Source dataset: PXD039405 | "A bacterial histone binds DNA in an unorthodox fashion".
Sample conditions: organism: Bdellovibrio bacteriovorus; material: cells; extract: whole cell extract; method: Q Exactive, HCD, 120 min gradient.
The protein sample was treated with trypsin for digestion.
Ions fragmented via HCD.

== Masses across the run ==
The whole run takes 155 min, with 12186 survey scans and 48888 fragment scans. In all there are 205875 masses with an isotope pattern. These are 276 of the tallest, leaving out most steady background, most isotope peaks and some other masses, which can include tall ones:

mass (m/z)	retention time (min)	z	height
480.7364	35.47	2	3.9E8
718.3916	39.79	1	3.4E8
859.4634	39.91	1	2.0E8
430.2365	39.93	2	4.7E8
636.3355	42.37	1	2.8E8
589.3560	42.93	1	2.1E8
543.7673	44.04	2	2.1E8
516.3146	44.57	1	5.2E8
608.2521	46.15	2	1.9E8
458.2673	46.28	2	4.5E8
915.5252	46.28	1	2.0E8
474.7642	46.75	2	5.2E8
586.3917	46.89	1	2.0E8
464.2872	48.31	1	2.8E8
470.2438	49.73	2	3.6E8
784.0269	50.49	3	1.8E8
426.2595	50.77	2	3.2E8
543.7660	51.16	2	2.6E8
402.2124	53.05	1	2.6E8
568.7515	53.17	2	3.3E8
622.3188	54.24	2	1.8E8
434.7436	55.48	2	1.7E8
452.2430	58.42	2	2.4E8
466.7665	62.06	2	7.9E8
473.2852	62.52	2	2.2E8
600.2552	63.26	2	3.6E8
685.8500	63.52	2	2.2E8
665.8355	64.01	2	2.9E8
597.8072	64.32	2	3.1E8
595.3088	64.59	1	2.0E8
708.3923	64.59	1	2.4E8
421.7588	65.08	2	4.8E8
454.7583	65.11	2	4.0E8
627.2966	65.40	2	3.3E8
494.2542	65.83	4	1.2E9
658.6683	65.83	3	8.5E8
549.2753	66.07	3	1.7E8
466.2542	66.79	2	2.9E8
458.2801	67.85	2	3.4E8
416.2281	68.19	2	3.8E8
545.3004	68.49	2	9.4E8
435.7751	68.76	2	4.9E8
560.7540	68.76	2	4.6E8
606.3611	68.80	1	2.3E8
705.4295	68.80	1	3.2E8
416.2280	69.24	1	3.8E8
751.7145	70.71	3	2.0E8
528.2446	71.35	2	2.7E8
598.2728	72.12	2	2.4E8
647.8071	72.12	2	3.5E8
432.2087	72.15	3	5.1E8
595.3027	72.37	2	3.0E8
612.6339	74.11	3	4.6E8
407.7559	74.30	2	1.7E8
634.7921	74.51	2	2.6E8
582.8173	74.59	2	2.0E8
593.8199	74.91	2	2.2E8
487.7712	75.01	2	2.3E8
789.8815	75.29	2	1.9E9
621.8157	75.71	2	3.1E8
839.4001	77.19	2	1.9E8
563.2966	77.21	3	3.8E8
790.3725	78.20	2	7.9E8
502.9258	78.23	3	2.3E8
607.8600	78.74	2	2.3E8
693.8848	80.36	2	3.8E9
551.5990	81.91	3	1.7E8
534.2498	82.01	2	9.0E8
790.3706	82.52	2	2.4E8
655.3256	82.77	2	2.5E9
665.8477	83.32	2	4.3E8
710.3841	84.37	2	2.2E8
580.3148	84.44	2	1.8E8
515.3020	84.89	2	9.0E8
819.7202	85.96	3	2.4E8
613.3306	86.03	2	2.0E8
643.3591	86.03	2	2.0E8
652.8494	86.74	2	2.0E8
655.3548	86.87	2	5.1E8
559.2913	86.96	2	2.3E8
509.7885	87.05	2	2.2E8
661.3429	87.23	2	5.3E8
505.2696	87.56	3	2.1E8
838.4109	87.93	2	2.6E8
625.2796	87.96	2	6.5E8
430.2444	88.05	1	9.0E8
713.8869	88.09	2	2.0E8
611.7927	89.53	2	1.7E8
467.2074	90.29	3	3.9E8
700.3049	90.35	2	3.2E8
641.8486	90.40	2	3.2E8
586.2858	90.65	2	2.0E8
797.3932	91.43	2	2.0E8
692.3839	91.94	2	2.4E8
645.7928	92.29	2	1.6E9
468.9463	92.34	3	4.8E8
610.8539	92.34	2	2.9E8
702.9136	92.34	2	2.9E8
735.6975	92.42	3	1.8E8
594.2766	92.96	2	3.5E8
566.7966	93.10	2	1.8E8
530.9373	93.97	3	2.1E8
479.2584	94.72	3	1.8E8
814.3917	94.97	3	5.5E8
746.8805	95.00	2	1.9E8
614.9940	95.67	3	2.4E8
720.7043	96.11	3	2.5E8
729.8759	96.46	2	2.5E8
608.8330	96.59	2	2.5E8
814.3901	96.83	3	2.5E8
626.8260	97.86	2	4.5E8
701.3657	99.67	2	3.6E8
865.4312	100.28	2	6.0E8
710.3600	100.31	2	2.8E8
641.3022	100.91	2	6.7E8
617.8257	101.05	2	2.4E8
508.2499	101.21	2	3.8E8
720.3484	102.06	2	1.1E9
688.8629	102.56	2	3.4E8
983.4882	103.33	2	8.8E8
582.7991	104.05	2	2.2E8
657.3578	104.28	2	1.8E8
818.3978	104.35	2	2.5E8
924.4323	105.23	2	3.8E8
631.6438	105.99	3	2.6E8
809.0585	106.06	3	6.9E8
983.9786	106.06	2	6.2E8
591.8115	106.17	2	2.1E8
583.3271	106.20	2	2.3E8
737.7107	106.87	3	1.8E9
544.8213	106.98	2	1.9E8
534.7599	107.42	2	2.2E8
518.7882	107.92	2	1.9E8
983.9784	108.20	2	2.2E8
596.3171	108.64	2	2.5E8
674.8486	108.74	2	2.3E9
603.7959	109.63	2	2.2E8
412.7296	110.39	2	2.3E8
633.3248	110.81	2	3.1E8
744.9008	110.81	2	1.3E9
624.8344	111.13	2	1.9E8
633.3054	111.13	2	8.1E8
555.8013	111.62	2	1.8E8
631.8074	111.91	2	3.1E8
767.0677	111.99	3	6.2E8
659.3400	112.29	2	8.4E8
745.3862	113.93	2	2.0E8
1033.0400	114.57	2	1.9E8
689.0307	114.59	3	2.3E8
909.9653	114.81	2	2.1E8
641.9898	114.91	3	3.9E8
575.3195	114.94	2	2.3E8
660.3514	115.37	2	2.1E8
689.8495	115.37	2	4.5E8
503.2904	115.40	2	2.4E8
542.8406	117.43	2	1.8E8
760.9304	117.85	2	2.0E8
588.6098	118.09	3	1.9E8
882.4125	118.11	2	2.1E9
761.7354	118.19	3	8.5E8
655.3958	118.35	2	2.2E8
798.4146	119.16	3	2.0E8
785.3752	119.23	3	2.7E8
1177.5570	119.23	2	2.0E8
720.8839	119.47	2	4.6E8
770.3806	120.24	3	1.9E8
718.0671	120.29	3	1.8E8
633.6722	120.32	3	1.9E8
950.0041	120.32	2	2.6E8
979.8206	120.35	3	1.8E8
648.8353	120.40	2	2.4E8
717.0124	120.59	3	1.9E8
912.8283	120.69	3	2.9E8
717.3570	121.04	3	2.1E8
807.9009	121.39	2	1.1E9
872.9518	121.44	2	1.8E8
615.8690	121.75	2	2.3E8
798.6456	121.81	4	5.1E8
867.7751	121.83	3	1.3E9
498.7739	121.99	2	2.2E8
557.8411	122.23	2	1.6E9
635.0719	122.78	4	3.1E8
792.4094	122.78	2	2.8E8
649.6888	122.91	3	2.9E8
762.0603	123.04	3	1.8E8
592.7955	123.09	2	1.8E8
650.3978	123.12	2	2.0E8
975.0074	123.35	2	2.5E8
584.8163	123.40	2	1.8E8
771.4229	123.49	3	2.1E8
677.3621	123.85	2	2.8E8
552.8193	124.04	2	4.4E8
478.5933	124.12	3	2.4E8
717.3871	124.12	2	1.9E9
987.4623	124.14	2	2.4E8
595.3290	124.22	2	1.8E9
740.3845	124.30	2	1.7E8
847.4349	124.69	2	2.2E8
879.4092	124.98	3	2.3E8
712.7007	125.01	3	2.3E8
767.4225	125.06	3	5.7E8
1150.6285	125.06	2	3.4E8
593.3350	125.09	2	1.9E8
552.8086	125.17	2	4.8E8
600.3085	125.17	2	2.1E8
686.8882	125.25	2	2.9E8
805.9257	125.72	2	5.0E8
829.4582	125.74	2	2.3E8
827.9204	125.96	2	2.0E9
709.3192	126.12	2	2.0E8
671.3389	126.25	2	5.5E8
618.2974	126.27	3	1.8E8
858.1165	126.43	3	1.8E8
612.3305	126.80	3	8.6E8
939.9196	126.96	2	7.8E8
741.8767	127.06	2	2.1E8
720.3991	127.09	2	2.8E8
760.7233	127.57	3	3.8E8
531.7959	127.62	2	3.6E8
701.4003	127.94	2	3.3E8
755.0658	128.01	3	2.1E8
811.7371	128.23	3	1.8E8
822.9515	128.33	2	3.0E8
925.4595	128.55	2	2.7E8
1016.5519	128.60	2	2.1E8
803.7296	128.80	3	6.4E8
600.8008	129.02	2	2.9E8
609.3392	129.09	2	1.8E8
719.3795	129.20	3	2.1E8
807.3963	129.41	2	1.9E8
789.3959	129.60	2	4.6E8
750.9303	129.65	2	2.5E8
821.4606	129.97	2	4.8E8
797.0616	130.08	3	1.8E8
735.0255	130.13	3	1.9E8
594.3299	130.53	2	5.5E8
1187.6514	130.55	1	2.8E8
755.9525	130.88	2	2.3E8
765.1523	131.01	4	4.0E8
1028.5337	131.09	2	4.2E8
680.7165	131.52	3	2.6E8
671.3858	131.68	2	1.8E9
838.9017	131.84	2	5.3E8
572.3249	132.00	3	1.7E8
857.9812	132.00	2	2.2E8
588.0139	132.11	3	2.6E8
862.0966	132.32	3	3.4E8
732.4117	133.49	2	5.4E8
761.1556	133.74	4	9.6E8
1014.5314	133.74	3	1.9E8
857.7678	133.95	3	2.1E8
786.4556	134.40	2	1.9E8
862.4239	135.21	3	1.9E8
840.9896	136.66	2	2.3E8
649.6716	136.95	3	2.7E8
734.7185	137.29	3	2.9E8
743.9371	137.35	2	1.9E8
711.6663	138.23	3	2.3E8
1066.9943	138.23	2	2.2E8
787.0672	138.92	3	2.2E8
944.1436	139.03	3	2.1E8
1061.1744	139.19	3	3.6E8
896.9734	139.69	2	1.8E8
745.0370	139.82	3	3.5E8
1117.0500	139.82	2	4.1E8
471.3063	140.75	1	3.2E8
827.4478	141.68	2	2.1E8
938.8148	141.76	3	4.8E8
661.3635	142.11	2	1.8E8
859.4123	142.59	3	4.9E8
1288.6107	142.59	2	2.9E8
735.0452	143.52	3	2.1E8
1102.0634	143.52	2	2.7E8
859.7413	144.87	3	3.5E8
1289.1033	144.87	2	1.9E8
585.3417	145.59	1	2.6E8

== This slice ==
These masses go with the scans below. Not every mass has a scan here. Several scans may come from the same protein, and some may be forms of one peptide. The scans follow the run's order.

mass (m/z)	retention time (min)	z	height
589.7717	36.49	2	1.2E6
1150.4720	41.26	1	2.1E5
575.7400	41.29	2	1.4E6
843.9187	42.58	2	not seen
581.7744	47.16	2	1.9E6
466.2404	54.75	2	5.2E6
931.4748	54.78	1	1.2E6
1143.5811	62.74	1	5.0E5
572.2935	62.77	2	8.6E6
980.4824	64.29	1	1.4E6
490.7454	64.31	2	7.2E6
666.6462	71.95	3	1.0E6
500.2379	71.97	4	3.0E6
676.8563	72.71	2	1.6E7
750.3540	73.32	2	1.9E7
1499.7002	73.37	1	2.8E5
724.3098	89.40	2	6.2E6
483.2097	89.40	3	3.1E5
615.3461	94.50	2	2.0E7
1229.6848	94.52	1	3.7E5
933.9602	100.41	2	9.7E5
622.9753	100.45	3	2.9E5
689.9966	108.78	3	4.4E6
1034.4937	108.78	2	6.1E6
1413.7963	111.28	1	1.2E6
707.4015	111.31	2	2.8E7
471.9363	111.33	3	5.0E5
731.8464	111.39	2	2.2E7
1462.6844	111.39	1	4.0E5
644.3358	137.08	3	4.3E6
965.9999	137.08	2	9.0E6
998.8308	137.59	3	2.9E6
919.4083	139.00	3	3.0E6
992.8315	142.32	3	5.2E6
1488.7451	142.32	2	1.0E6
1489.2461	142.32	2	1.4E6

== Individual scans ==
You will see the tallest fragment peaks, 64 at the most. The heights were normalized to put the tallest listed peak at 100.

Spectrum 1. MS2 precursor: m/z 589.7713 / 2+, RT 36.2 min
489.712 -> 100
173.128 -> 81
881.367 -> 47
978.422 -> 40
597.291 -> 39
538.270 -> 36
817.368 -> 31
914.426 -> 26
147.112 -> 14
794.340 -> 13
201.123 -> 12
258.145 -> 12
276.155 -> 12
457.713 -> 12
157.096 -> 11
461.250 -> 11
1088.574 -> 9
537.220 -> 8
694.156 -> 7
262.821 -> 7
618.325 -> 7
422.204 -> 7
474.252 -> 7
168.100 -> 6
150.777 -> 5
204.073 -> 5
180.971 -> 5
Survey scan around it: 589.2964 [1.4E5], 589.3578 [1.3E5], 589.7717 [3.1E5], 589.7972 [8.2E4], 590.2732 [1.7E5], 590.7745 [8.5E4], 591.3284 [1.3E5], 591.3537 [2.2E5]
Putative peptide: SIPSDQEM[+15.9949]QK
Chance of being right: 99%
Runners-up: -
Source protein: Adventurous gliding motility protein U (agmU, Q6MPL7)
Fragment assignments: y1 = 147.11; a2 = 173.13; b2 = 201.12; y2-NH3 = 258.15; y3 = 422.20; y8-CH4SO^2 = 457.71; y8^2 = 489.71; y6 = 794.34; y7-CH4SO = 817.37; y7 = 881.37; y8 = 978.42

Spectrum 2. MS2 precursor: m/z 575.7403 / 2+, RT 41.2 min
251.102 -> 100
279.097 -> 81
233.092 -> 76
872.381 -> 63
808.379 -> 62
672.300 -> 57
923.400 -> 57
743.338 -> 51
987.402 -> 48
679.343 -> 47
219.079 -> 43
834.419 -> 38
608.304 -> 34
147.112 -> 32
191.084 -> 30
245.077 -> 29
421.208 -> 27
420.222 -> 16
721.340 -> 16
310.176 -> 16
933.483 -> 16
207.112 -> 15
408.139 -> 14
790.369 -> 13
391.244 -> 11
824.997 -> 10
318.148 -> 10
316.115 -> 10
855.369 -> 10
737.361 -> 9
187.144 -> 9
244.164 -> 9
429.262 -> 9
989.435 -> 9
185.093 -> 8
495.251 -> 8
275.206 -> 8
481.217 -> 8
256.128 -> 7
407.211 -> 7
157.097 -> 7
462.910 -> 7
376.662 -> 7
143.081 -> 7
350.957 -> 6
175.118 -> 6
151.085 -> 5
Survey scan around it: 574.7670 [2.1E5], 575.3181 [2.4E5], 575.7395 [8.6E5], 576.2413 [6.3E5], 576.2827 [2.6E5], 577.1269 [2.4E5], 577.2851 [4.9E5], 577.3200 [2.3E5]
Putative peptide: YDEASM[+15.9949]QYK
Chance of being right: 99%
Runners-up: -
Source protein: Adventurous gliding motility protein U (agmU, Q6MPL7)
Fragment assignments: y1 = 147.11; int DE = 245.08; a2 = 251.10; b2 = 279.10; y2 = 310.18; int DEA = 316.12; b3 = 408.14; y3-H2O = 420.22; y3-NH3 = 421.21; y5-CH4SO = 608.30; y5 = 672.30; y6-CH4SO = 679.34; y6 = 743.34; y7-CH4SO = 808.38; y7 = 872.38; y8 = 987.40

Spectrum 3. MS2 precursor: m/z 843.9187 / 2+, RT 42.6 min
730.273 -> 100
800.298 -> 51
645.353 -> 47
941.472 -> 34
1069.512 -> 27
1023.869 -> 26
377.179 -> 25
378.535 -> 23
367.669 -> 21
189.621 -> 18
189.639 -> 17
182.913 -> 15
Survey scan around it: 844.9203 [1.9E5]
Putative peptide: NYVLQQHQTAQNSR
Chance of being right: 60%
Runners-up: -
Source protein: Adventurous gliding motility protein U (agmU, Q6MPL7), if the peptide is right
Fragment assignments: b3 = 377.18; y8 = 941.47; y9 = 1069.51

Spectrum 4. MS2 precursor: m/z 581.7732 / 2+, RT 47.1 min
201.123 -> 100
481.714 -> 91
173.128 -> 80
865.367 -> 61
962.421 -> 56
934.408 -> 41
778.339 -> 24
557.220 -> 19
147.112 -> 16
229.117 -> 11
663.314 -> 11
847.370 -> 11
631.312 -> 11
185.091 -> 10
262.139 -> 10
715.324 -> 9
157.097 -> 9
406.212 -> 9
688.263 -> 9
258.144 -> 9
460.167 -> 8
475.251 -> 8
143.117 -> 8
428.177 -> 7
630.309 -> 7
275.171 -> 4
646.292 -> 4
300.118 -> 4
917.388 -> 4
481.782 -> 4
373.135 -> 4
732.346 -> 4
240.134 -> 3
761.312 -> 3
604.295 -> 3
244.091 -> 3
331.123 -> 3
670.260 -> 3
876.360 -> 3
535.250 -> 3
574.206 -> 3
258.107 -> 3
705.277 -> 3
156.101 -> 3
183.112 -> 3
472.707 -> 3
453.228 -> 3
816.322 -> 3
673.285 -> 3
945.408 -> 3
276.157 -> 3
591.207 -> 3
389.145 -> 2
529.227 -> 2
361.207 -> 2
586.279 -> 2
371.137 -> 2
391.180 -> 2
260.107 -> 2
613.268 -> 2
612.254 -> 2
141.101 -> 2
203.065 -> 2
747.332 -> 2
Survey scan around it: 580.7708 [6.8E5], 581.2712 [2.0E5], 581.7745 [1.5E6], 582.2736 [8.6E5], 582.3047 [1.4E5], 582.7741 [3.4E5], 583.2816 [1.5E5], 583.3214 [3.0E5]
Against scan 1, the neutral mass is about 16.00 Da lighter. Recurring here: that scan's b2 and y1. Shifted by that mass, divided by the ion's charge: scan 1's y3 to 406.21, y6 to 778.34, y7 to 865.37, y8 to 962.42, y8^2 to 481.71.
Putative peptide: SIPSDQEMQK
Chance of being right: 99%
Runners-up: -
Source protein: Adventurous gliding motility protein U (agmU, Q6MPL7)
Fragment assignments: y1 = 147.11; int PS-CO = 157.10; a2 = 173.13; b2-H2O = 183.11; int PS = 185.09; b2 = 201.12; int SD = 203.07; int DQ = 244.09; int QE = 258.11; y2-NH3 = 258.14; int MQ = 260.11; y2 = 275.17; int PSD = 300.12; int SDQ = 331.12; int QEM-H2O = 371.14; int DQE = 373.14; int QEM = 389.15; y3 = 406.21; int PSDQ = 428.18; int SDQE = 460.17; y8-H2O^2 = 472.71; y8^2 = 481.71; y4 = 535.25; int PSDQE = 557.22; y5 = 663.31; int PSDQEM = 688.26; y6-NH3 = 761.31; y6 = 778.34; y7 = 865.37; y8 = 962.42

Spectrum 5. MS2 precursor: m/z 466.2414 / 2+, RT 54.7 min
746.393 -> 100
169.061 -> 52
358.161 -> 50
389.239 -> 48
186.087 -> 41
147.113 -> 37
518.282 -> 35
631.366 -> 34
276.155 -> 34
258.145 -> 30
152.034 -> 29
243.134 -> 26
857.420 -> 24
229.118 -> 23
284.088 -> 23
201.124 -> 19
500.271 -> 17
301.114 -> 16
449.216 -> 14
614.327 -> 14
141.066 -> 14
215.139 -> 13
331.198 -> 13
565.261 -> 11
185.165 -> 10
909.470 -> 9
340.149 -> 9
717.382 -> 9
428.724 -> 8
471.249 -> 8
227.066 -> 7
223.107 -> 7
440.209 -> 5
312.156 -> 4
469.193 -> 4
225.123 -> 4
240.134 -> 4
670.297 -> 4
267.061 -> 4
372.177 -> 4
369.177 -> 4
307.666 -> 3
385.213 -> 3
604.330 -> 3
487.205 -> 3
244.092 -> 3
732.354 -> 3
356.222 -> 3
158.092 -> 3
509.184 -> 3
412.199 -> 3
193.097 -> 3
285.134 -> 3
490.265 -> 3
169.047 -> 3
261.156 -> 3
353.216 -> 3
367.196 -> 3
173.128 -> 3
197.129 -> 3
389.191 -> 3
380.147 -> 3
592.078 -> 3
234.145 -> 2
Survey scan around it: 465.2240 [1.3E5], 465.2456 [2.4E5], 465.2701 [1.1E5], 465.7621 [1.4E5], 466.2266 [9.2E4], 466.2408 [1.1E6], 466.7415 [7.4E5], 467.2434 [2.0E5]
Putative peptide: GQDLELEK
Chance of being right: 99%
Runners-up: -
Source protein: Adventurous gliding motility protein U (agmU, Q6MPL7)
Fragment assignments: y1 = 147.11; a2 = 158.09; b2-NH3 = 169.06; b2 = 186.09; int DL-CO = 201.12; int LE-CO = 215.14; int LE-H2O = 225.12; int DL = 229.12; int LE = 243.13; int QD = 244.09; y2-H2O = 258.15; y2 = 276.16; b3-NH3 = 284.09; b3 = 301.11; int DLE-H2O = 340.15; int DLE = 358.16; int ELE = 372.18; y3 = 389.24; y7-H2O^2 = 428.72; y4-H2O = 500.27; y4 = 518.28; y5 = 631.37; y6 = 746.39; y7-NH3 = 857.42

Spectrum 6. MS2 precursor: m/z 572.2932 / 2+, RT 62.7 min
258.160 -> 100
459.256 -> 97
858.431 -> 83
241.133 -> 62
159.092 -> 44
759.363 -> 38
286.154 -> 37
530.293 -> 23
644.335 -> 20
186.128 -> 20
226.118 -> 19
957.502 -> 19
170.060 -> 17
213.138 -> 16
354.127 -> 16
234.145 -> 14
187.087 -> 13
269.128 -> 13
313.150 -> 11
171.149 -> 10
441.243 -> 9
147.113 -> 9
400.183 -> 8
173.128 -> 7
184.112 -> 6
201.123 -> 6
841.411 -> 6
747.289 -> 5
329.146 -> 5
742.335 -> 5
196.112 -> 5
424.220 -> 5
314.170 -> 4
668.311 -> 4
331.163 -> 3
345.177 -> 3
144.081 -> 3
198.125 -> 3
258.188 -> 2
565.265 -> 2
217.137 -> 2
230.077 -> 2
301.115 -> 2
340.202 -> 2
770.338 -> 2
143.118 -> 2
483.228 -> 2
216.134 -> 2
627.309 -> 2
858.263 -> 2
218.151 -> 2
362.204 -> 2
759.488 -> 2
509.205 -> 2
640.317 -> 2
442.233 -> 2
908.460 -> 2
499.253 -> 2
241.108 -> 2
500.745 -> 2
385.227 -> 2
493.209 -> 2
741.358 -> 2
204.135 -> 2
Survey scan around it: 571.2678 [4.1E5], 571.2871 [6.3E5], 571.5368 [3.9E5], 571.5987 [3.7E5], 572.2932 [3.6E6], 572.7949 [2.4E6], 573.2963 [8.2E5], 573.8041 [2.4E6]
Putative peptide: WVVDNAPQSK
Chance of being right: 99%
Runners-up: -
Source protein: Adventurous gliding motility protein U (agmU, Q6MPL7)
Fragment assignments: y1 = 147.11; immonium W = 159.09; int PQ-CO = 198.13; y2-H2O = 216.13; int PQ = 226.12; int DN = 230.08; y2 = 234.15; a2 = 258.16; b2 = 286.15; int DNA = 301.12; int PQS = 313.15; int VVD = 314.17; int VDN = 329.15; y3-NH3 = 345.18; y3 = 362.20; b3 = 385.23; int VDNA = 400.18; y4-H2O = 441.24; y4-NH3 = 442.23; y4 = 459.26; y5 = 530.29; y6-NH3 = 627.31; y6 = 644.34; y7-H2O = 741.36; y7-NH3 = 742.34; y7 = 759.36; y8-NH3 = 841.41; y8 = 858.43; y9 = 957.50

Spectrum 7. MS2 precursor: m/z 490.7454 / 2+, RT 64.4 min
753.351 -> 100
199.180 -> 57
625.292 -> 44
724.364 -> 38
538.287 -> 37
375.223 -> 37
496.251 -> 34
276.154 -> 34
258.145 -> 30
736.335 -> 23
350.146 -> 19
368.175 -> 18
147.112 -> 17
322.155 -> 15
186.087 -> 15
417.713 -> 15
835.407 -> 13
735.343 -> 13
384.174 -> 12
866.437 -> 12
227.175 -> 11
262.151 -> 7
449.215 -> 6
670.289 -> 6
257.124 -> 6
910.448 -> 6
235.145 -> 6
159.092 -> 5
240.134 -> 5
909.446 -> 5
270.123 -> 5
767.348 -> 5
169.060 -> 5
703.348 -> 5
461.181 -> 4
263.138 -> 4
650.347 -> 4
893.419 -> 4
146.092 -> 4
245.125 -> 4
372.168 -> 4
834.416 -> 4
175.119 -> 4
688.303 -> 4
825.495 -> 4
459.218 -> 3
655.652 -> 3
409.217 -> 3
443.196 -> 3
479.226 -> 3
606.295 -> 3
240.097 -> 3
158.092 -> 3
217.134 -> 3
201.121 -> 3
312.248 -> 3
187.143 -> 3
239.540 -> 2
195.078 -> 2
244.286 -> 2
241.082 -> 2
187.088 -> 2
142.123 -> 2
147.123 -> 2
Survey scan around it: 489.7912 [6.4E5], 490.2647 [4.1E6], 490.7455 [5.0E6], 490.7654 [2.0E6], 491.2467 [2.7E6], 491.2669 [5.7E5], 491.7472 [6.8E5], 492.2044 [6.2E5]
Putative peptide: AGQWYVEK
Chance of being right: 99%
Runners-up: -
Source protein: Adventurous gliding motility protein U (agmU, Q6MPL7)
Fragment assignments: y1 = 147.11; immonium W = 159.09; b3-NH3 = 240.10; b3 = 257.12; y2-H2O = 258.15; y2 = 276.15; int GQW = 372.17; y3 = 375.22; y6-H2O^2 = 417.71; b4 = 443.20; int WYV = 449.22; y4 = 538.29; b6-NH3 = 688.30; y5 = 724.36; y6-H2O = 834.42; y6-NH3 = 835.41; y7 = 909.45
Apparently also in the isolation window: LLQESFSR (2+, m/z 490.26): y1 = 175.12; b2 = 227.18; y2 = 262.15; y3 = 409.22; y4 = 496.25; y5 = 625.29; y6 = 753.35; y7 = 866.44

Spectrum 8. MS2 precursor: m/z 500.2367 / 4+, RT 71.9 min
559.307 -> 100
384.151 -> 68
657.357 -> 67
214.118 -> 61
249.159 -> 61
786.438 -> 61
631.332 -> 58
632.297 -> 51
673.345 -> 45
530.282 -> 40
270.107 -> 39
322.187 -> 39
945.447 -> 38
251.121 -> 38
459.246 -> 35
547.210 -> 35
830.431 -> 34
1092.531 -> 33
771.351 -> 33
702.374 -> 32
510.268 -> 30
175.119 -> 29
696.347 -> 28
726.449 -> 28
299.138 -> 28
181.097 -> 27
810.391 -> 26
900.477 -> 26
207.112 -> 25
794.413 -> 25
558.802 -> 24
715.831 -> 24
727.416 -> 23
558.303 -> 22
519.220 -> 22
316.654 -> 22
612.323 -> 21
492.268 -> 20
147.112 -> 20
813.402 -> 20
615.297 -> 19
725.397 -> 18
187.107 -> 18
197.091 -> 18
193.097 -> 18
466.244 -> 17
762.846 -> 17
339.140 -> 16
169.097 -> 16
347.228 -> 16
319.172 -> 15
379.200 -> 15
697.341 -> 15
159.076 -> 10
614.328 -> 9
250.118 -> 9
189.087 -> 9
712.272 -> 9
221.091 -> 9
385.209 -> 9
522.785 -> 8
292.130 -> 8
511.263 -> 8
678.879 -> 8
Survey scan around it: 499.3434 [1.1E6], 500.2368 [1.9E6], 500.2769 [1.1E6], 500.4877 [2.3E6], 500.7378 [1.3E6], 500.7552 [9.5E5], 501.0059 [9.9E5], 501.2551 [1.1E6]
Putative peptide: LYYQSNHFDQATAHFR
Chance of being right: 99%
Runners-up: -
Source protein: Adventurous gliding motility protein U (agmU, Q6MPL7)
Fragment assignments: y1 = 175.12; a2 = 249.16; y2 = 322.19; int SNH = 339.14; y3 = 459.25; y4 = 530.28; y10^2 = 615.30; y5 = 631.33; y6 = 702.37; y12^2 = 715.83; y13-NH3^2 = 771.35; y7-NH3 = 813.40; y7 = 830.43; y8 = 945.45; y9 = 1092.53
Apparently also in the isolation window: VNLNPDSLK (2+, m/z 500.28): y1 = 147.11; b2 = 214.12; y3 = 347.23; y5 = 559.31; y7 = 786.44; y8 = 900.48

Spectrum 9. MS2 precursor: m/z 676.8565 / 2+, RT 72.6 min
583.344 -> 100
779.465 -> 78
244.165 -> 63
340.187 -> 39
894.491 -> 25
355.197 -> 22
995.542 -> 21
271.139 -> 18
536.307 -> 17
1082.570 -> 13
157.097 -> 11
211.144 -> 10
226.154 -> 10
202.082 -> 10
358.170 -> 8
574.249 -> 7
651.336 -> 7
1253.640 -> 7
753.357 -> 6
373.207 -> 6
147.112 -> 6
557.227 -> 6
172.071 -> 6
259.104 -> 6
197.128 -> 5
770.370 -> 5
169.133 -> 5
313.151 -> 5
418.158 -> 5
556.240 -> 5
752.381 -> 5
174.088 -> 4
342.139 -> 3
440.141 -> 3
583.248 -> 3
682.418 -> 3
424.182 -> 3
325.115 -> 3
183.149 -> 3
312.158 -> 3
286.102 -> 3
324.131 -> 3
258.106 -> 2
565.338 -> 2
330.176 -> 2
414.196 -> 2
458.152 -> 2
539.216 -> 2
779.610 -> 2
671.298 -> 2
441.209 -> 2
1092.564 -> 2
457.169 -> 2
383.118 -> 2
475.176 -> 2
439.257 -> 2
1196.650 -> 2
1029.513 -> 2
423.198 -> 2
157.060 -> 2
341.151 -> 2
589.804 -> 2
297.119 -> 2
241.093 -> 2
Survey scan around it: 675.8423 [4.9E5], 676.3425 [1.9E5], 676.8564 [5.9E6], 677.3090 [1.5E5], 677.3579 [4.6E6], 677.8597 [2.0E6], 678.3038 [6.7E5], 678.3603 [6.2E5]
Putative peptide: VGNSTDPVPLEPK
Chance of being right: 99%
Runners-up: -
Source protein: Adventurous gliding motility protein U (agmU, Q6MPL7)
Fragment assignments: y1 = 147.11; b2 = 157.10; int PV-CO = 169.13; int GN = 172.07; int NS-CO = 174.09; int PL-CO = 183.15; int PV = 197.13; int NS = 202.08; int PL = 211.14; y2-H2O = 226.15; int GNS-H2O = 241.09; y2 = 244.17; int GNS = 259.10; b3 = 271.14; a4 = 330.18; int PLE = 340.19; y3-H2O = 355.20; b4 = 358.17; y3 = 373.21; int NSTD = 418.16; int VPLE = 439.26; b5-H2O = 441.21; int PVPLE = 536.31; b6-H2O = 556.24; y5-H2O = 565.34; b6 = 574.25; y5 = 583.34; y11-H2O^2 = 589.80; b7 = 671.30; y6 = 682.42; b8 = 770.37; y7 = 779.47; y8 = 894.49; y9 = 995.54; y10 = 1082.57; y12 = 1253.64

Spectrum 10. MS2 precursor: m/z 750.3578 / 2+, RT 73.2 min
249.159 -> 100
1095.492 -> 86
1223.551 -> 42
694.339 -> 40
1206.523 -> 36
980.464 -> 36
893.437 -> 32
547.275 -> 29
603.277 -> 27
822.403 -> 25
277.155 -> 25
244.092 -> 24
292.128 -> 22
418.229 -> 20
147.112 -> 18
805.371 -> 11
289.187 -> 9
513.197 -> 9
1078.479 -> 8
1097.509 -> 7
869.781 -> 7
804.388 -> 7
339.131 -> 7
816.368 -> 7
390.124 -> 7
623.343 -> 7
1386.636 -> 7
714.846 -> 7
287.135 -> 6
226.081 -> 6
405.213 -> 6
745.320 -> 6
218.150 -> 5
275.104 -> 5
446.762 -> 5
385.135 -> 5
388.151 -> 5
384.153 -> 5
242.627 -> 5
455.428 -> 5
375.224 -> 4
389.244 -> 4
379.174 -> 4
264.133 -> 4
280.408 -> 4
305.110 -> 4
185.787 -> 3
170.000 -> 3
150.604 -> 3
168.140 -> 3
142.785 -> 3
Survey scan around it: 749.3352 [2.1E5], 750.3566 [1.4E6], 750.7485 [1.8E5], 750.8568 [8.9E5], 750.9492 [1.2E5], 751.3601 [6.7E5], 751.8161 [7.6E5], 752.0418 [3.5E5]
Putative peptide: LYQDSAQFEEAAK
Chance of being right: 99%
Runners-up: -
Source protein: Adventurous gliding motility protein U (agmU, Q6MPL7)
Fragment assignments: y1 = 147.11; y2 = 218.15; int QD = 244.09; a2 = 249.16; int YQ-CO = 264.13; b2 = 277.16; int SAQ = 287.14; y3 = 289.19; int YQ = 292.13; b3 = 405.21; y4 = 418.23; y5 = 547.28; y11-H2O^2 = 603.28; y6 = 694.34; y7-H2O = 804.39; y7-NH3 = 805.37; y7 = 822.40; y8 = 893.44; y9 = 980.46; y10-NH3 = 1078.48; y10 = 1095.49; y11-NH3 = 1206.52; y11 = 1223.55; y12 = 1386.64

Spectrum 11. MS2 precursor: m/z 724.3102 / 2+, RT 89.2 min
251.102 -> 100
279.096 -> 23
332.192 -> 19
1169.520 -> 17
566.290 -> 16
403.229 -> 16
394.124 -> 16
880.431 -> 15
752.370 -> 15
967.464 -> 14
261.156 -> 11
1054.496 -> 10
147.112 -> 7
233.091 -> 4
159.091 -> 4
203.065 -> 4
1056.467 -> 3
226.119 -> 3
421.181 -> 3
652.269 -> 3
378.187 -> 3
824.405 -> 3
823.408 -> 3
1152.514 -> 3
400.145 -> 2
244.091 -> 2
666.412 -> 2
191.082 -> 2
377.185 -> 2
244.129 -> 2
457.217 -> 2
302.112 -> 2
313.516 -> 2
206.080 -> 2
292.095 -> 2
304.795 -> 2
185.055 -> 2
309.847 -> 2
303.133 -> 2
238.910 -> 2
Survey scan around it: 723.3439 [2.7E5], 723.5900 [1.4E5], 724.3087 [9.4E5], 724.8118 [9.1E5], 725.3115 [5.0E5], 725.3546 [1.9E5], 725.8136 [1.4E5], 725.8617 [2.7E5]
Putative peptide: DYDSSGAWYAANK
Chance of being right: 99%
Runners-up: -
Source protein: Adventurous gliding motility protein U (agmU, Q6MPL7)
Fragment assignments: y1 = 147.11; immonium W = 159.09; int DS-H2O = 185.06; int DS = 203.07; y2-NH3 = 244.13; a2 = 251.10; y2 = 261.16; b2 = 279.10; y3 = 332.19; b3 = 394.12; y4 = 403.23; y5 = 566.29; y6 = 752.37; y7 = 823.41; y7 iso1 = 824.41; y8 = 880.43; y9 = 967.46; y10 = 1054.50; y11 = 1169.52

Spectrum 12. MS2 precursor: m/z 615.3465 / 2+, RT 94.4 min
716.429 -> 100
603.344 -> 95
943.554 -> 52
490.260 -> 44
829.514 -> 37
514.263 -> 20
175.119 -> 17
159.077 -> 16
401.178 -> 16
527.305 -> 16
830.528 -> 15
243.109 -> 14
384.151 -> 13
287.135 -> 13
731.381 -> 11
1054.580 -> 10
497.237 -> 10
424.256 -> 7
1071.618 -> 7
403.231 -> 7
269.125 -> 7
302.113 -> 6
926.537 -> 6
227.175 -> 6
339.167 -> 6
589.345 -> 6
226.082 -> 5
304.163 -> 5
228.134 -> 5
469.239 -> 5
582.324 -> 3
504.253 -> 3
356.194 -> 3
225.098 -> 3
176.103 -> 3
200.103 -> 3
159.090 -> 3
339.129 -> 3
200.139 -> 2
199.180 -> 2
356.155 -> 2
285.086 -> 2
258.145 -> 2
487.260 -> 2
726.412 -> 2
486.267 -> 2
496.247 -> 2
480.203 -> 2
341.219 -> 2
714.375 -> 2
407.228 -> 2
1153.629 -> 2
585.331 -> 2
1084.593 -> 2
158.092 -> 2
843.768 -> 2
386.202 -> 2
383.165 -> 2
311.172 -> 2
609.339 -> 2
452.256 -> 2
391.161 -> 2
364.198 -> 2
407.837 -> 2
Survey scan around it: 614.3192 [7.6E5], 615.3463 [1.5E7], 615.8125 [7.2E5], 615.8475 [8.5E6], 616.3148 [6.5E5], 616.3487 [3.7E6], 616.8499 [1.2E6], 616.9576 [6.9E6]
Putative peptide: SAQNLILSVER
Chance of being right: 99%
Runners-up: -
Source protein: Adventurous gliding motility protein U (agmU, Q6MPL7)
Fragment assignments: y1-NH3 = 158.09; b2 = 159.08; y1 = 175.12; int LI-CO = 199.18; int AQ = 200.10; int NL-CO = 200.14; int LI = 227.18; int NL = 228.13; int QN = 243.11; b3-H2O = 269.13; b3 = 287.14; y2 = 304.16; int NLI = 341.22; int QNL = 356.19; b4-H2O = 383.17; b4-NH3 = 384.15; y3-NH3 = 386.20; b4 = 401.18; y3 = 403.23; a5 = 486.27; y4 = 490.26; b5-H2O = 496.25; b5-NH3 = 497.24; b5 = 514.26; y9-H2O^2 = 527.31; y5-H2O = 585.33; y5 = 603.34; b6-H2O = 609.34; y6 = 716.43; y7 = 829.51; b9 = 926.54; y8 = 943.55; y9-NH3 = 1054.58; y9 = 1071.62

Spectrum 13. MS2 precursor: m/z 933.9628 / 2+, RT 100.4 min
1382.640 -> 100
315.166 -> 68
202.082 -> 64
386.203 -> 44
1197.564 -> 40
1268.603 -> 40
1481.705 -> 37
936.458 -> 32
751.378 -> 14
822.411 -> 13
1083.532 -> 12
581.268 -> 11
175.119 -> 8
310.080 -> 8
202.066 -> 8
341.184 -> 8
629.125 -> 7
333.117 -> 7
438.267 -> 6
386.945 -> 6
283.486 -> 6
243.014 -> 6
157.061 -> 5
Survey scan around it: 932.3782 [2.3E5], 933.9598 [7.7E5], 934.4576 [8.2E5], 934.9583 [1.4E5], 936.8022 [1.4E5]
Putative peptide: SNLAVNANFNAAVNYER
Chance of being right: 99%
Runners-up: -
Source protein: Adventurous gliding motility protein U (agmU, Q6MPL7)
Fragment assignments: y1 = 175.12; b2 = 202.08; b3 = 315.17; b4 = 386.20; y4 = 581.27; y6 = 751.38; y7 = 822.41; y8 = 936.46; y9 = 1083.53; y10 = 1197.56; y11 = 1268.60; y12 = 1382.64; y13 = 1481.71

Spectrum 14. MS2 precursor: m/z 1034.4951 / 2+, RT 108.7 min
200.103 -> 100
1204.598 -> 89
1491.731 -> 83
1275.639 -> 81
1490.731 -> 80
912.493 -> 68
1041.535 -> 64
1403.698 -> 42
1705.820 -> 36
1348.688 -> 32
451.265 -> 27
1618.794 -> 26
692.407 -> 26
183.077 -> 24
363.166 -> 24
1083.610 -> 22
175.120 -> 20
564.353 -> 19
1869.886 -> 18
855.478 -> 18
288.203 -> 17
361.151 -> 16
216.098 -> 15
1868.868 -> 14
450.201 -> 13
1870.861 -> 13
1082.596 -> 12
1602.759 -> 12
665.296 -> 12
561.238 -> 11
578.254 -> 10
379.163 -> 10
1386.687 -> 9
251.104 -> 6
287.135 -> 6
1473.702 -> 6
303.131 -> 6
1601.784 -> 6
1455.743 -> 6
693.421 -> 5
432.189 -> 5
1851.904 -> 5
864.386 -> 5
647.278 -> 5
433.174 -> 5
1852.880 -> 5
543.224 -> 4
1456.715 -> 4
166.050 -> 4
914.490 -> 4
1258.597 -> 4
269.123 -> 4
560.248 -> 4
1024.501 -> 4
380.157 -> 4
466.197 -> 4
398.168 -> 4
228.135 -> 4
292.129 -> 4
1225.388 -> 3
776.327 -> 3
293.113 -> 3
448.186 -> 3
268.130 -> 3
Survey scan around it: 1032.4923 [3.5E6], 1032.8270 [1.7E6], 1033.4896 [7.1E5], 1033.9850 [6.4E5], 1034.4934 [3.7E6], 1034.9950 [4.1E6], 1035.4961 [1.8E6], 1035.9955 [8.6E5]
Putative peptide: AQYSQSQAYEGYQLYLR
Chance of being right: 99%
Runners-up: -
Source protein: Adventurous gliding motility protein U (agmU, Q6MPL7)
Fragment assignments: y1 = 175.12; b2-NH3 = 183.08; b2 = 200.10; int SQ = 216.10; int YS = 251.10; int SQA-H2O = 269.12; int SQA = 287.14; y2 = 288.20; int QY = 292.13; int YE = 293.11; int SQS = 303.13; int QYS-H2O = 361.15; b3 = 363.17; int QYS = 379.16; b4-H2O = 432.19; b4-NH3 = 433.17; b4 = 450.20; y3 = 451.27; int YSQS = 466.20; b5-H2O = 560.25; b5-NH3 = 561.24; y4 = 564.35; b5 = 578.25; b6-H2O = 647.28; b6 = 665.30; y5 = 692.41; b7-NH3 = 776.33; y6 = 855.48; b8 = 864.39; y7 = 912.49; y8-NH3 = 1024.50; y8 = 1041.54; y9 = 1204.60; y10-NH3 = 1258.60; y10 = 1275.64; y11-NH3 = 1386.69; y11 = 1403.70; y12-NH3 = 1473.70; y12 = 1490.73; y12 iso1 = 1491.73; y13-NH3 = 1601.78; y13 = 1618.79; y14 = 1705.82; y15 = 1868.87; y15 iso1 = 1869.89

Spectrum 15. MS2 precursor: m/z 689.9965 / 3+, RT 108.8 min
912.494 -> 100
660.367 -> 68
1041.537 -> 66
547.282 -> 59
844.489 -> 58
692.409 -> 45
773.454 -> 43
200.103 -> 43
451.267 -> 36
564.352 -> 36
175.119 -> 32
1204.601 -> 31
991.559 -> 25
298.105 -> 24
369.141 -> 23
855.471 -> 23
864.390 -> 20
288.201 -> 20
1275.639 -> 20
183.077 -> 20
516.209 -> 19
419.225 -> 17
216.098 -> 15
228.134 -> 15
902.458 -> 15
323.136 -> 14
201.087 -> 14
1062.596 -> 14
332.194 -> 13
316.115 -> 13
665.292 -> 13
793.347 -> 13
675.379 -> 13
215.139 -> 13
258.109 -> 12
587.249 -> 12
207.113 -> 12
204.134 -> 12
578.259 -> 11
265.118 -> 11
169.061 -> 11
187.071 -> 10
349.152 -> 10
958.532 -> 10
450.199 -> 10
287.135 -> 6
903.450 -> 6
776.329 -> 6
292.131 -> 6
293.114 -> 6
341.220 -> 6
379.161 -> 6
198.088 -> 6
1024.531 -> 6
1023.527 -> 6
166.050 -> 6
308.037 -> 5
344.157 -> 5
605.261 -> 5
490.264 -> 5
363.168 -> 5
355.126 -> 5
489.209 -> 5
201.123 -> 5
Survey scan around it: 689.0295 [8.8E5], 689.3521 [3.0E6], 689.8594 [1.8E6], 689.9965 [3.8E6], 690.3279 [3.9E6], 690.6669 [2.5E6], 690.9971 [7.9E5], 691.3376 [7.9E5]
Same neutral mass as scan 14, in a different charge state and at about the same time. Shared peaks include scan 14's y3, y4, y5, y6, y7, y8, y9 and y10.
Putative peptide: AQYSQSQAYEGYQLYLR
Chance of being right: 99%
Runners-up: -
Source protein: Adventurous gliding motility protein U (agmU, Q6MPL7)
Fragment assignments: int EG-H2O = 169.06; y1 = 175.12; b2-NH3 = 183.08; int EG = 187.07; int SQ-H2O = 198.09; b2 = 200.10; int SQ = 216.10; int YE-CO = 265.12; int SQA = 287.14; y2 = 288.20; int QY = 292.13; int YE = 293.11; int QSQ = 344.16; int GYQ = 349.15; b3 = 363.17; int QYS = 379.16; b4 = 450.20; y3 = 451.27; y4 = 564.35; b5 = 578.26; b6 = 665.29; y5-NH3 = 675.38; y5 = 692.41; b7-NH3 = 776.33; b7 = 793.35; y6 = 855.47; b8 = 864.39; y7 = 912.49; y8-H2O = 1023.53; y8-H2O iso1 = 1024.53; y8 = 1041.54; y9 = 1204.60; y10 = 1275.64

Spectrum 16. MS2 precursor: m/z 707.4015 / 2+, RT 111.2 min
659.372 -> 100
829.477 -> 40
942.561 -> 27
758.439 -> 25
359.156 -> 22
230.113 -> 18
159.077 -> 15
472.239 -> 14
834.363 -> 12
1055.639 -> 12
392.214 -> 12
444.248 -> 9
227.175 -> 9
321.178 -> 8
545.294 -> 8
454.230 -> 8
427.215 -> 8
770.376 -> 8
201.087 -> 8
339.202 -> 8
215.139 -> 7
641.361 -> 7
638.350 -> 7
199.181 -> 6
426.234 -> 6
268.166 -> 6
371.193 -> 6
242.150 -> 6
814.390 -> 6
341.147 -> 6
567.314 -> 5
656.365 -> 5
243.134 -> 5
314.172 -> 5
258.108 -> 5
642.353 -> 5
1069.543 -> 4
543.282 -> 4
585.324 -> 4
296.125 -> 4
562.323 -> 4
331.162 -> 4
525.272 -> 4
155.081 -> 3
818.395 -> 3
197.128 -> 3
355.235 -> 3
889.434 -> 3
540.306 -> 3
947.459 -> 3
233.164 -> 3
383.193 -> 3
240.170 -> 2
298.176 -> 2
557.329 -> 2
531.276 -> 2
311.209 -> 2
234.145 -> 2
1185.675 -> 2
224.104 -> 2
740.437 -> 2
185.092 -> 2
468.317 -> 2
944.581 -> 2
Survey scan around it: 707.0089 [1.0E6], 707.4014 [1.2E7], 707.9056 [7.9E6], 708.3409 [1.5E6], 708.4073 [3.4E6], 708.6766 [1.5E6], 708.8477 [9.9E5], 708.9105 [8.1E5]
Putative peptide: TGAELLAVPGIASSK
Chance of being right: 99%
Runners-up: -
Source protein: Adventurous gliding motility protein U (agmU, Q6MPL7)
Fragment assignments: int PG = 155.08; b2 = 159.08; int VP = 197.13; int LL-CO = 199.18; int AE = 201.09; int EL-CO = 215.14; int LL = 227.18; b3 = 230.11; y2 = 234.15; int GIA = 242.15; int EL = 243.13; int GAE = 258.11; int AVP = 268.17; int AEL = 314.17; y3 = 321.18; a4 = 331.16; int PGIA = 339.20; b4-H2O = 341.15; b4 = 359.16; int GAEL = 371.19; y4 = 392.21; int PGIAS = 426.23; a5 = 444.25; b5-H2O = 454.23; b5 = 472.24; y6-NH3 = 545.29; a6 = 557.33; y6 = 562.32; b6-H2O = 567.31; b6 = 585.32; b7-H2O = 638.35; y7-H2O = 641.36; b7 = 656.37; y7 = 659.37; y8 = 758.44; y9 = 829.48; y10 = 942.56; y11 = 1055.64

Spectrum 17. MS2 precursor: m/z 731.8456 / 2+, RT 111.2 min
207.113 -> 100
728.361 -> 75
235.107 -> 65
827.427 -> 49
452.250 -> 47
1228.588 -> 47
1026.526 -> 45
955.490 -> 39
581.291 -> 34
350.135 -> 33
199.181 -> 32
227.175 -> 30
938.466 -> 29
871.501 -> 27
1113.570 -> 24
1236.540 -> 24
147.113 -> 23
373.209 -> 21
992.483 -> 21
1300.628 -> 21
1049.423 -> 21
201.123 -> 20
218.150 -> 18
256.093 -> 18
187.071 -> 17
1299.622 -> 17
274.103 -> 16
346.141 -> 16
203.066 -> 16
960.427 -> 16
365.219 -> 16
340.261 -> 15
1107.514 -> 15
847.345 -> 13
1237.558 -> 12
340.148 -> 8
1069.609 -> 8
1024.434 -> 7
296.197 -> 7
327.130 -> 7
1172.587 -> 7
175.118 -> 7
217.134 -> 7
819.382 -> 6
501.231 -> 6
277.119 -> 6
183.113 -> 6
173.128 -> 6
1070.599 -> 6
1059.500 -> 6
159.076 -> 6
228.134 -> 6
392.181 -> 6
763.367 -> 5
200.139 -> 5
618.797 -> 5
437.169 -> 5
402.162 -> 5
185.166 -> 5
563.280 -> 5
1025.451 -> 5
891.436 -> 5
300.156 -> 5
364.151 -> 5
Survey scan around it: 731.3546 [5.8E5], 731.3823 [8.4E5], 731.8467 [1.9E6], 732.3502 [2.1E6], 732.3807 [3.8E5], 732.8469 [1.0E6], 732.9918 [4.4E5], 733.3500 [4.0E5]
Putative peptide: YADSAQVFESFAK
Chance of being right: 99%
Runners-up: -
Source protein: Adventurous gliding motility protein U (agmU, Q6MPL7)
Fragment assignments: y1 = 147.11; int SA = 159.08; int AD = 187.07; y2-H2O = 200.14; y2-NH3 = 201.12; int DS = 203.07; a2 = 207.11; y2 = 218.15; int QV = 228.13; b2 = 235.11; int ADS-H2O = 256.09; int ADS = 274.10; int FE = 277.12; int FES-H2O = 346.14; b3 = 350.14; int FES = 364.15; y3 = 365.22; int DSAQ = 402.16; b4 = 437.17; y4 = 452.25; y5-H2O = 563.28; y5 = 581.29; y6 = 728.36; y7 = 827.43; y8-NH3 = 938.47; y8 = 955.49; y9 = 1026.53; y10 = 1113.57; y11 = 1228.59; y12 = 1299.62; y12 iso1 = 1300.63

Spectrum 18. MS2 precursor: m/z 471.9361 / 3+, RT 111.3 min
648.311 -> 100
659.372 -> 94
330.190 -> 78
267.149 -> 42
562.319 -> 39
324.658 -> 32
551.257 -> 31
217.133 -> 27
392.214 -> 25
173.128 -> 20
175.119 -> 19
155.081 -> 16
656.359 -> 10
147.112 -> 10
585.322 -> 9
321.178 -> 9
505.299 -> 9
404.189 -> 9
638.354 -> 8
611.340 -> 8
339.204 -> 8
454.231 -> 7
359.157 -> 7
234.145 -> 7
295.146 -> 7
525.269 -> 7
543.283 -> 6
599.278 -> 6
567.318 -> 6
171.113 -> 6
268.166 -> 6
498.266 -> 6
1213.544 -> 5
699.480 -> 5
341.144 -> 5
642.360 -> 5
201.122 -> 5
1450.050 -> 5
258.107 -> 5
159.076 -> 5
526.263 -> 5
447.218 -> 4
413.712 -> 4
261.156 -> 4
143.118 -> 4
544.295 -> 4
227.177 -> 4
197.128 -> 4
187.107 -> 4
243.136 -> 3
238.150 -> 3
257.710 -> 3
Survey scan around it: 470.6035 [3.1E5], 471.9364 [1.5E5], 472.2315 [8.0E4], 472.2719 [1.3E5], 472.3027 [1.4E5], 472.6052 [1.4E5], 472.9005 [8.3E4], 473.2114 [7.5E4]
The same neutral mass as scan 16, at another charge and at about the same time. The peaks in common include scan 16's b4, b6, b7, y2, y3, y4, y6 and y7.
Putative peptide: TGAELLAVPGIASSK
Chance of being right: 99%
Runners-up: -
Source protein: Adventurous gliding motility protein U (agmU, Q6MPL7)
Fragment assignments: int AV-CO = 143.12; y1 = 147.11; int PG = 155.08; b2 = 159.08; int AV = 171.11; int VP = 197.13; int LL = 227.18; y2 = 234.15; int GAE = 258.11; int AVP = 268.17; y3 = 321.18; y7^2 = 330.19; int PGIA = 339.20; b4-H2O = 341.14; b4 = 359.16; y4 = 392.21; b5-H2O = 454.23; y5 = 505.30; y6 = 562.32; b6-H2O = 567.32; b6 = 585.32; b7-H2O = 638.35; b7 = 656.36; y7 = 659.37

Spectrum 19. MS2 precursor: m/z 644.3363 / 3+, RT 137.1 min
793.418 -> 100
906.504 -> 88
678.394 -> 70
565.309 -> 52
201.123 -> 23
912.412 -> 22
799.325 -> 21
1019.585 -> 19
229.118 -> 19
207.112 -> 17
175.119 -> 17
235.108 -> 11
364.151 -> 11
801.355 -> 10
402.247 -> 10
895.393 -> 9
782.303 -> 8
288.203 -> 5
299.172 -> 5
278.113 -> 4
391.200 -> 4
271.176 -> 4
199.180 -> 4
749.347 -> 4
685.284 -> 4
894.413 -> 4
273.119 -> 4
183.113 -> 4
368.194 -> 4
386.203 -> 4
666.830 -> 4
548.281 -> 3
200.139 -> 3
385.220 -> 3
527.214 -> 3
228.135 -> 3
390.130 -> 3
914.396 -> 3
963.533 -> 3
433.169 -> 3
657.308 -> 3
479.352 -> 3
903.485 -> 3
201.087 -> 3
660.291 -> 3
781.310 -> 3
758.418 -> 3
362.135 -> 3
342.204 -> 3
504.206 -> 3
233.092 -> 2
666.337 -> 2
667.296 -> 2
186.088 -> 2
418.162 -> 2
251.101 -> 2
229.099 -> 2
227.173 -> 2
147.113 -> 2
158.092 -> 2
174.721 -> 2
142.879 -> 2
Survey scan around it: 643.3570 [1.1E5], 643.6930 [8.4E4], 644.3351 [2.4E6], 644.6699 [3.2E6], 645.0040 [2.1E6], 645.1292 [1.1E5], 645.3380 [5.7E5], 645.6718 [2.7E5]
Putative peptide: YAEYSANLLLDIYNLR
Chance of being right: 99%
Runners-up: -
Source protein: Adventurous gliding motility protein U (agmU, Q6MPL7)
Fragment assignments: y1-NH3 = 158.09; y1 = 175.12; int AN = 186.09; int NL-CO = 200.14; int AE = 201.09; int LD-CO = 201.12; a2 = 207.11; int NL = 228.14; int LD = 229.12; int YS-H2O = 233.09; b2 = 235.11; int YS = 251.10; y2-NH3 = 271.18; int SAN = 273.12; int YN = 278.11; y2 = 288.20; int ANL = 299.17; int LLD = 342.20; b3 = 364.15; y3-NH3 = 385.22; int SANL = 386.20; int IYN = 391.20; y3 = 402.25; b4 = 527.21; y4-NH3 = 548.28; y4 = 565.31; y5 = 678.39; b6 = 685.28; b7-H2O = 781.31; b7-NH3 = 782.30; y6 = 793.42; b7 = 799.33; y7 = 906.50; b8 = 912.41; y8 = 1019.59

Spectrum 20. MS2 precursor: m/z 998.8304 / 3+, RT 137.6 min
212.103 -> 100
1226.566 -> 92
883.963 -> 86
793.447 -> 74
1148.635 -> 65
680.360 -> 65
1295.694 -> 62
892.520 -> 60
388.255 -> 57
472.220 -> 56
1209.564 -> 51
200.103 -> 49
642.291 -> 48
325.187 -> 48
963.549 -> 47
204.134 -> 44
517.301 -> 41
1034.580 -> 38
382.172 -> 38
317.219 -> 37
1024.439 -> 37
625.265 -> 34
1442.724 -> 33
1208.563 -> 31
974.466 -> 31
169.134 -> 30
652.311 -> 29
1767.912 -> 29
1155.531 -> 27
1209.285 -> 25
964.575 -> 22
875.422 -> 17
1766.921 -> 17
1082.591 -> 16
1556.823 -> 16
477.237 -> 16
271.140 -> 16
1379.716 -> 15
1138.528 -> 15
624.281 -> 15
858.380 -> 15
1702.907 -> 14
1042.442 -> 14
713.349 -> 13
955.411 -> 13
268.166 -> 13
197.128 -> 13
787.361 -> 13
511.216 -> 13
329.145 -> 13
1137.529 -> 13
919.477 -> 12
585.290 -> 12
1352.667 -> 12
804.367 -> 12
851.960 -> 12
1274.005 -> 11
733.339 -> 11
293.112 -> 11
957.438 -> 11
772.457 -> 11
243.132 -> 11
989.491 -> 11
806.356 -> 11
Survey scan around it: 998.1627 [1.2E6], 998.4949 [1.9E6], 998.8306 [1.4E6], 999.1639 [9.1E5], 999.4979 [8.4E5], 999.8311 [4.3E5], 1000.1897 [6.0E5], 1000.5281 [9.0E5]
Putative peptide: QAAQENPTDSLAPNLM[+15.9949]FNAAVLYEALGK isolated at M+2
Chance of being right: 99%
Runners-up: -
Source protein: Adventurous gliding motility protein U (agmU, Q6MPL7)
Fragment assignments: b2 = 200.10; y2 = 204.13; int NP = 212.10; b3 = 271.14; int YE = 293.11; y3 = 317.22; int PNL = 325.19; int AQE = 329.15; b4-NH3 = 382.17; y4 = 388.26; int PNLM[+15.9949] = 472.22; int LYEA = 477.24; b5-NH3 = 511.22; y5 = 517.30; int PTDSLA = 585.29; b6-H2O = 624.28; b6-NH3 = 625.27; b6 = 642.29; y6 = 680.36; y13-NH3^2 = 713.35; int PNLM[+15.9949]FN = 733.34; y7 = 793.45; y16-CH4SO^2 = 851.96; y16^2 = 883.96; y8 = 892.52; y17^2 = 919.48; b9 = 955.41; y9 = 963.55; b10-H2O = 1024.44; y10 = 1034.58; b10 = 1042.44; b11-H2O = 1137.53; b11-H2O iso1 = 1138.53; y11 = 1148.64; b11 = 1155.53; b12-H2O = 1208.56; b12-H2O iso1 = 1209.56; b12 = 1226.57; y12 = 1295.69; y25-H2O^2 = 1352.67; y13 = 1442.72; y16-CH4SO = 1702.91; y16 = 1766.92; y16 iso1 = 1767.91

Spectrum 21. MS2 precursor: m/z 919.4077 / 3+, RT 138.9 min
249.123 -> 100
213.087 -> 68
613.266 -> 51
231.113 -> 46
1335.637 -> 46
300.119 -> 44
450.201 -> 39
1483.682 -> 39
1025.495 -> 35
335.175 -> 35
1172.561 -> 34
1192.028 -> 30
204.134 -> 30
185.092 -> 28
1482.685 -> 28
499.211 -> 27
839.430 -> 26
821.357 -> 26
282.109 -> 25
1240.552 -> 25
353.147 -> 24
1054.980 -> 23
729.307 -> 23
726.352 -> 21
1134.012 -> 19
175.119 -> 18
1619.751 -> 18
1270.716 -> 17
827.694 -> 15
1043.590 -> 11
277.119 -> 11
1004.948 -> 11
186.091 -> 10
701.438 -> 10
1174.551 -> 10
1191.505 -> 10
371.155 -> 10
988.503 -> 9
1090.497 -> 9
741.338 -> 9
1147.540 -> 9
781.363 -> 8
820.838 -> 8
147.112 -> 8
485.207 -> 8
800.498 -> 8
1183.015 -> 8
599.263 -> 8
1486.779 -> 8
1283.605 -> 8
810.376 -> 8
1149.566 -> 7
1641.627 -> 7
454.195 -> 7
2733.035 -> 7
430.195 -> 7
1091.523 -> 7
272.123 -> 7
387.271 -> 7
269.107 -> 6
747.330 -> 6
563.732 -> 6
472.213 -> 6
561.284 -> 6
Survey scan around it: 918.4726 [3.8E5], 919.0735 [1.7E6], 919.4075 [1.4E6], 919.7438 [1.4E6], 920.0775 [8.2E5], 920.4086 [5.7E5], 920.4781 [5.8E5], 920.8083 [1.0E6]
Putative peptide: EFPDSATAADMHFYFGELLYDMGK isolated at M+1
Chance of being right: 99%
Runners-up: -
Source protein: Adventurous gliding motility protein U (agmU, Q6MPL7)
Fragment assignments: y1 = 147.11; int PD-CO = 185.09; y2 = 204.13; int PD = 213.09; a2 = 249.12; int MH = 269.11; b2 = 277.12; int PDS-H2O = 282.11; int PDS = 300.12; y3 = 335.18; int PDSA = 371.16; y4 = 450.20; y5 = 613.27; y6 = 726.35; y13^2 = 810.38; y7 = 839.43; y9 = 1025.50; y18^2 = 1054.98; y19^2 = 1090.50; y20^2 = 1134.01; y10 = 1172.56; y21-NH3^2 = 1183.02; y21^2 = 1191.51; y11 = 1335.64; y12 = 1482.69; y12 iso1 = 1483.68; y13 = 1619.75

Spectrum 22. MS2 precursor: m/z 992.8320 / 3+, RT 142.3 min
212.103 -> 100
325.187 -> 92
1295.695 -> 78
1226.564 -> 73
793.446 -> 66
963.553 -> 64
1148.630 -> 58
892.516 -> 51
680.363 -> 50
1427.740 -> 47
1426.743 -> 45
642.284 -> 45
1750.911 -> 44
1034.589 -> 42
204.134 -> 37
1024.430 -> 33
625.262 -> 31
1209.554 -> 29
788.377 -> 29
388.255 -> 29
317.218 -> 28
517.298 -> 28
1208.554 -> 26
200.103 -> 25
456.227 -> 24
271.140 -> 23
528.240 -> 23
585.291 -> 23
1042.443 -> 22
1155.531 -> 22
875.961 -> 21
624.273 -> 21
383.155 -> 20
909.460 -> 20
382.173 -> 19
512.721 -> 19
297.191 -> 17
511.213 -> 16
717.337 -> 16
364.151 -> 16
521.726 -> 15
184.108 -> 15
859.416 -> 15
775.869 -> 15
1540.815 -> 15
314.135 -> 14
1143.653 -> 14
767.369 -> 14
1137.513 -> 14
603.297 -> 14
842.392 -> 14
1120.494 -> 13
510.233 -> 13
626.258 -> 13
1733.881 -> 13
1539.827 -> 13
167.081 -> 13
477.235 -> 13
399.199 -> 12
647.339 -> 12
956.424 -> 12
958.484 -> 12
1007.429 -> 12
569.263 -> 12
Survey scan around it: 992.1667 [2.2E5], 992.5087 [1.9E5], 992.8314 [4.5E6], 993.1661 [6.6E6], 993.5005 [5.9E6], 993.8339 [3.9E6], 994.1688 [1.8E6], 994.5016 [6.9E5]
Putative peptide: QAAQENPTDSLAPNLMFNAAVLYEALGK
Chance of being right: 99%
Runners-up: -
Source protein: Adventurous gliding motility protein U (agmU, Q6MPL7)
Fragment assignments: int NP-CO = 184.11; b2 = 200.10; y2 = 204.13; int NP = 212.10; b3 = 271.14; int PTD = 314.14; y3 = 317.22; int PNL = 325.19; int YEA = 364.15; b4-NH3 = 382.17; y4 = 388.26; b4 = 399.20; int PNLM = 456.23; int LYEA = 477.24; b5-H2O = 510.23; b5-NH3 = 511.21; y5 = 517.30; b5 = 528.24; int PTDSLA = 585.29; int PNLMF = 603.30; b6-H2O = 624.27; b6-NH3 = 625.26; b6 = 642.28; y6 = 680.36; int PNLMFN = 717.34; y7 = 793.45; y16^2 = 875.96; y8 = 892.52; y9 = 963.55; b10-H2O = 1024.43; y10 = 1034.59; b10 = 1042.44; b11-H2O = 1137.51; y11 = 1148.63; b11 = 1155.53; b12-H2O = 1208.55; b12-H2O iso1 = 1209.55; b12 = 1226.56; y12 = 1295.70; y13 = 1426.74; y13 iso1 = 1427.74; y14 = 1539.83; y16-NH3 = 1733.88; y16 = 1750.91

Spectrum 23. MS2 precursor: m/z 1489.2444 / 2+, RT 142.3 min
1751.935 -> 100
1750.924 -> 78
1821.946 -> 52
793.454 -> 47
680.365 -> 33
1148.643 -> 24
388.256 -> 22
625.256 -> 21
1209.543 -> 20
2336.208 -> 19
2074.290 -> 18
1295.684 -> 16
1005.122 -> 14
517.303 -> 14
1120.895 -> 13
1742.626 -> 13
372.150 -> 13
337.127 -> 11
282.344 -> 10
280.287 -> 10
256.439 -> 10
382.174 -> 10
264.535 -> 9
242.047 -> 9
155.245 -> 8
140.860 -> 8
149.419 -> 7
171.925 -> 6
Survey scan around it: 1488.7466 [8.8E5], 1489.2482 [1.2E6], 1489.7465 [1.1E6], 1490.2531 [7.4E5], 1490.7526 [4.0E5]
Putative peptide: QAAQENPTDSLAPNLMFNAAVLYEALGK isolated at M+1
Chance of being right: 85%
Runners-up: -
Source protein: Adventurous gliding motility protein U (agmU, Q6MPL7)
Fragment assignments: int QEN = 372.15; b4-NH3 = 382.17; y4 = 388.26; y5 = 517.30; b6-NH3 = 625.26; y6 = 680.37; y7 = 793.45; y11 = 1148.64; b12-NH3 = 1209.54; y12 = 1295.68; y16 = 1750.92; y16 iso1 = 1751.94; y17 = 1821.95

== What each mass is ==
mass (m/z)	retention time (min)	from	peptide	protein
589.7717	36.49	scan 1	SIPSDQEM[+15.9949]QK	agmU
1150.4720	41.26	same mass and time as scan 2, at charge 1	YDEASM[+15.9949]QYK	agmU
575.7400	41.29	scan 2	YDEASM[+15.9949]QYK	agmU
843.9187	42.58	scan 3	NYVLQQHQTAQNSR (uncertain)	agmU, if the peptide is right
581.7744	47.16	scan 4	SIPSDQEMQK	agmU
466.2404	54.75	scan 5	GQDLELEK	agmU
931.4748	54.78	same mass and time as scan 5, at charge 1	GQDLELEK	agmU
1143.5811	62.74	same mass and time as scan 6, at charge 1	WVVDNAPQSK	agmU
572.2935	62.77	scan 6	WVVDNAPQSK	agmU
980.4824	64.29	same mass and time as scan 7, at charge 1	AGQWYVEK	agmU
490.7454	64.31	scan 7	AGQWYVEK	agmU
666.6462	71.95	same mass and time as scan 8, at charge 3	LYYQSNHFDQATAHFR	agmU
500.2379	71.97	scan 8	LYYQSNHFDQATAHFR	agmU
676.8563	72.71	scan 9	VGNSTDPVPLEPK	agmU
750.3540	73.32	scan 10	LYQDSAQFEEAAK	agmU
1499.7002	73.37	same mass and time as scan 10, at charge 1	LYQDSAQFEEAAK	agmU
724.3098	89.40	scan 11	DYDSSGAWYAANK	agmU
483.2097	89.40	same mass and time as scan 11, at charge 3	DYDSSGAWYAANK	agmU
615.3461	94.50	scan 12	SAQNLILSVER	agmU
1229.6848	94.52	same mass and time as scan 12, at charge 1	SAQNLILSVER	agmU
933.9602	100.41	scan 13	SNLAVNANFNAAVNYER	agmU
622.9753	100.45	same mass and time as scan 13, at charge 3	SNLAVNANFNAAVNYER	agmU
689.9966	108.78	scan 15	AQYSQSQAYEGYQLYLR	agmU
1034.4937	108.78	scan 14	AQYSQSQAYEGYQLYLR	agmU
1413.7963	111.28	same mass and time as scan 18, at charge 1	TGAELLAVPGIASSK	agmU
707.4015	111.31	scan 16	TGAELLAVPGIASSK	agmU
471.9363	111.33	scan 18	TGAELLAVPGIASSK	agmU
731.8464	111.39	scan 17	YADSAQVFESFAK	agmU
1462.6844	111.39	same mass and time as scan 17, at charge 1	YADSAQVFESFAK	agmU
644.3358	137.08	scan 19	YAEYSANLLLDIYNLR	agmU
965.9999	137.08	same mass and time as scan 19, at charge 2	YAEYSANLLLDIYNLR	agmU
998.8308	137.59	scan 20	QAAQENPTDSLAPNLM[+15.9949]FNAAVLYEALGK isolated at M+2	agmU
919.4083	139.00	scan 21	EFPDSATAADMHFYFGELLYDMGK isolated at M+1	agmU
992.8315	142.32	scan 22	QAAQENPTDSLAPNLMFNAAVLYEALGK	agmU
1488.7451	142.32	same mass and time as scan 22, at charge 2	QAAQENPTDSLAPNLMFNAAVLYEALGK	agmU
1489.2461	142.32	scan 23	QAAQENPTDSLAPNLMFNAAVLYEALGK isolated at M+1	agmU

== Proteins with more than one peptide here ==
- Scans 1, 2, 4, 5, 6, 7, 8, 9, 10, 11, 12, 13, 14, 15, 16, 17, 18, 19, 20, 21, 22 and 23: 17 peptides of Adventurous gliding motility protein U (agmU, Q6MPL7). These scans cover residues 424-436, 469-528, 533-553, 555-567, 574-581, 598-613, 624-639, 648-662, 679-686, 688-700, 705-721, 757-769 and 773-800 of its 1066 residues. Scan 3 may belong here too.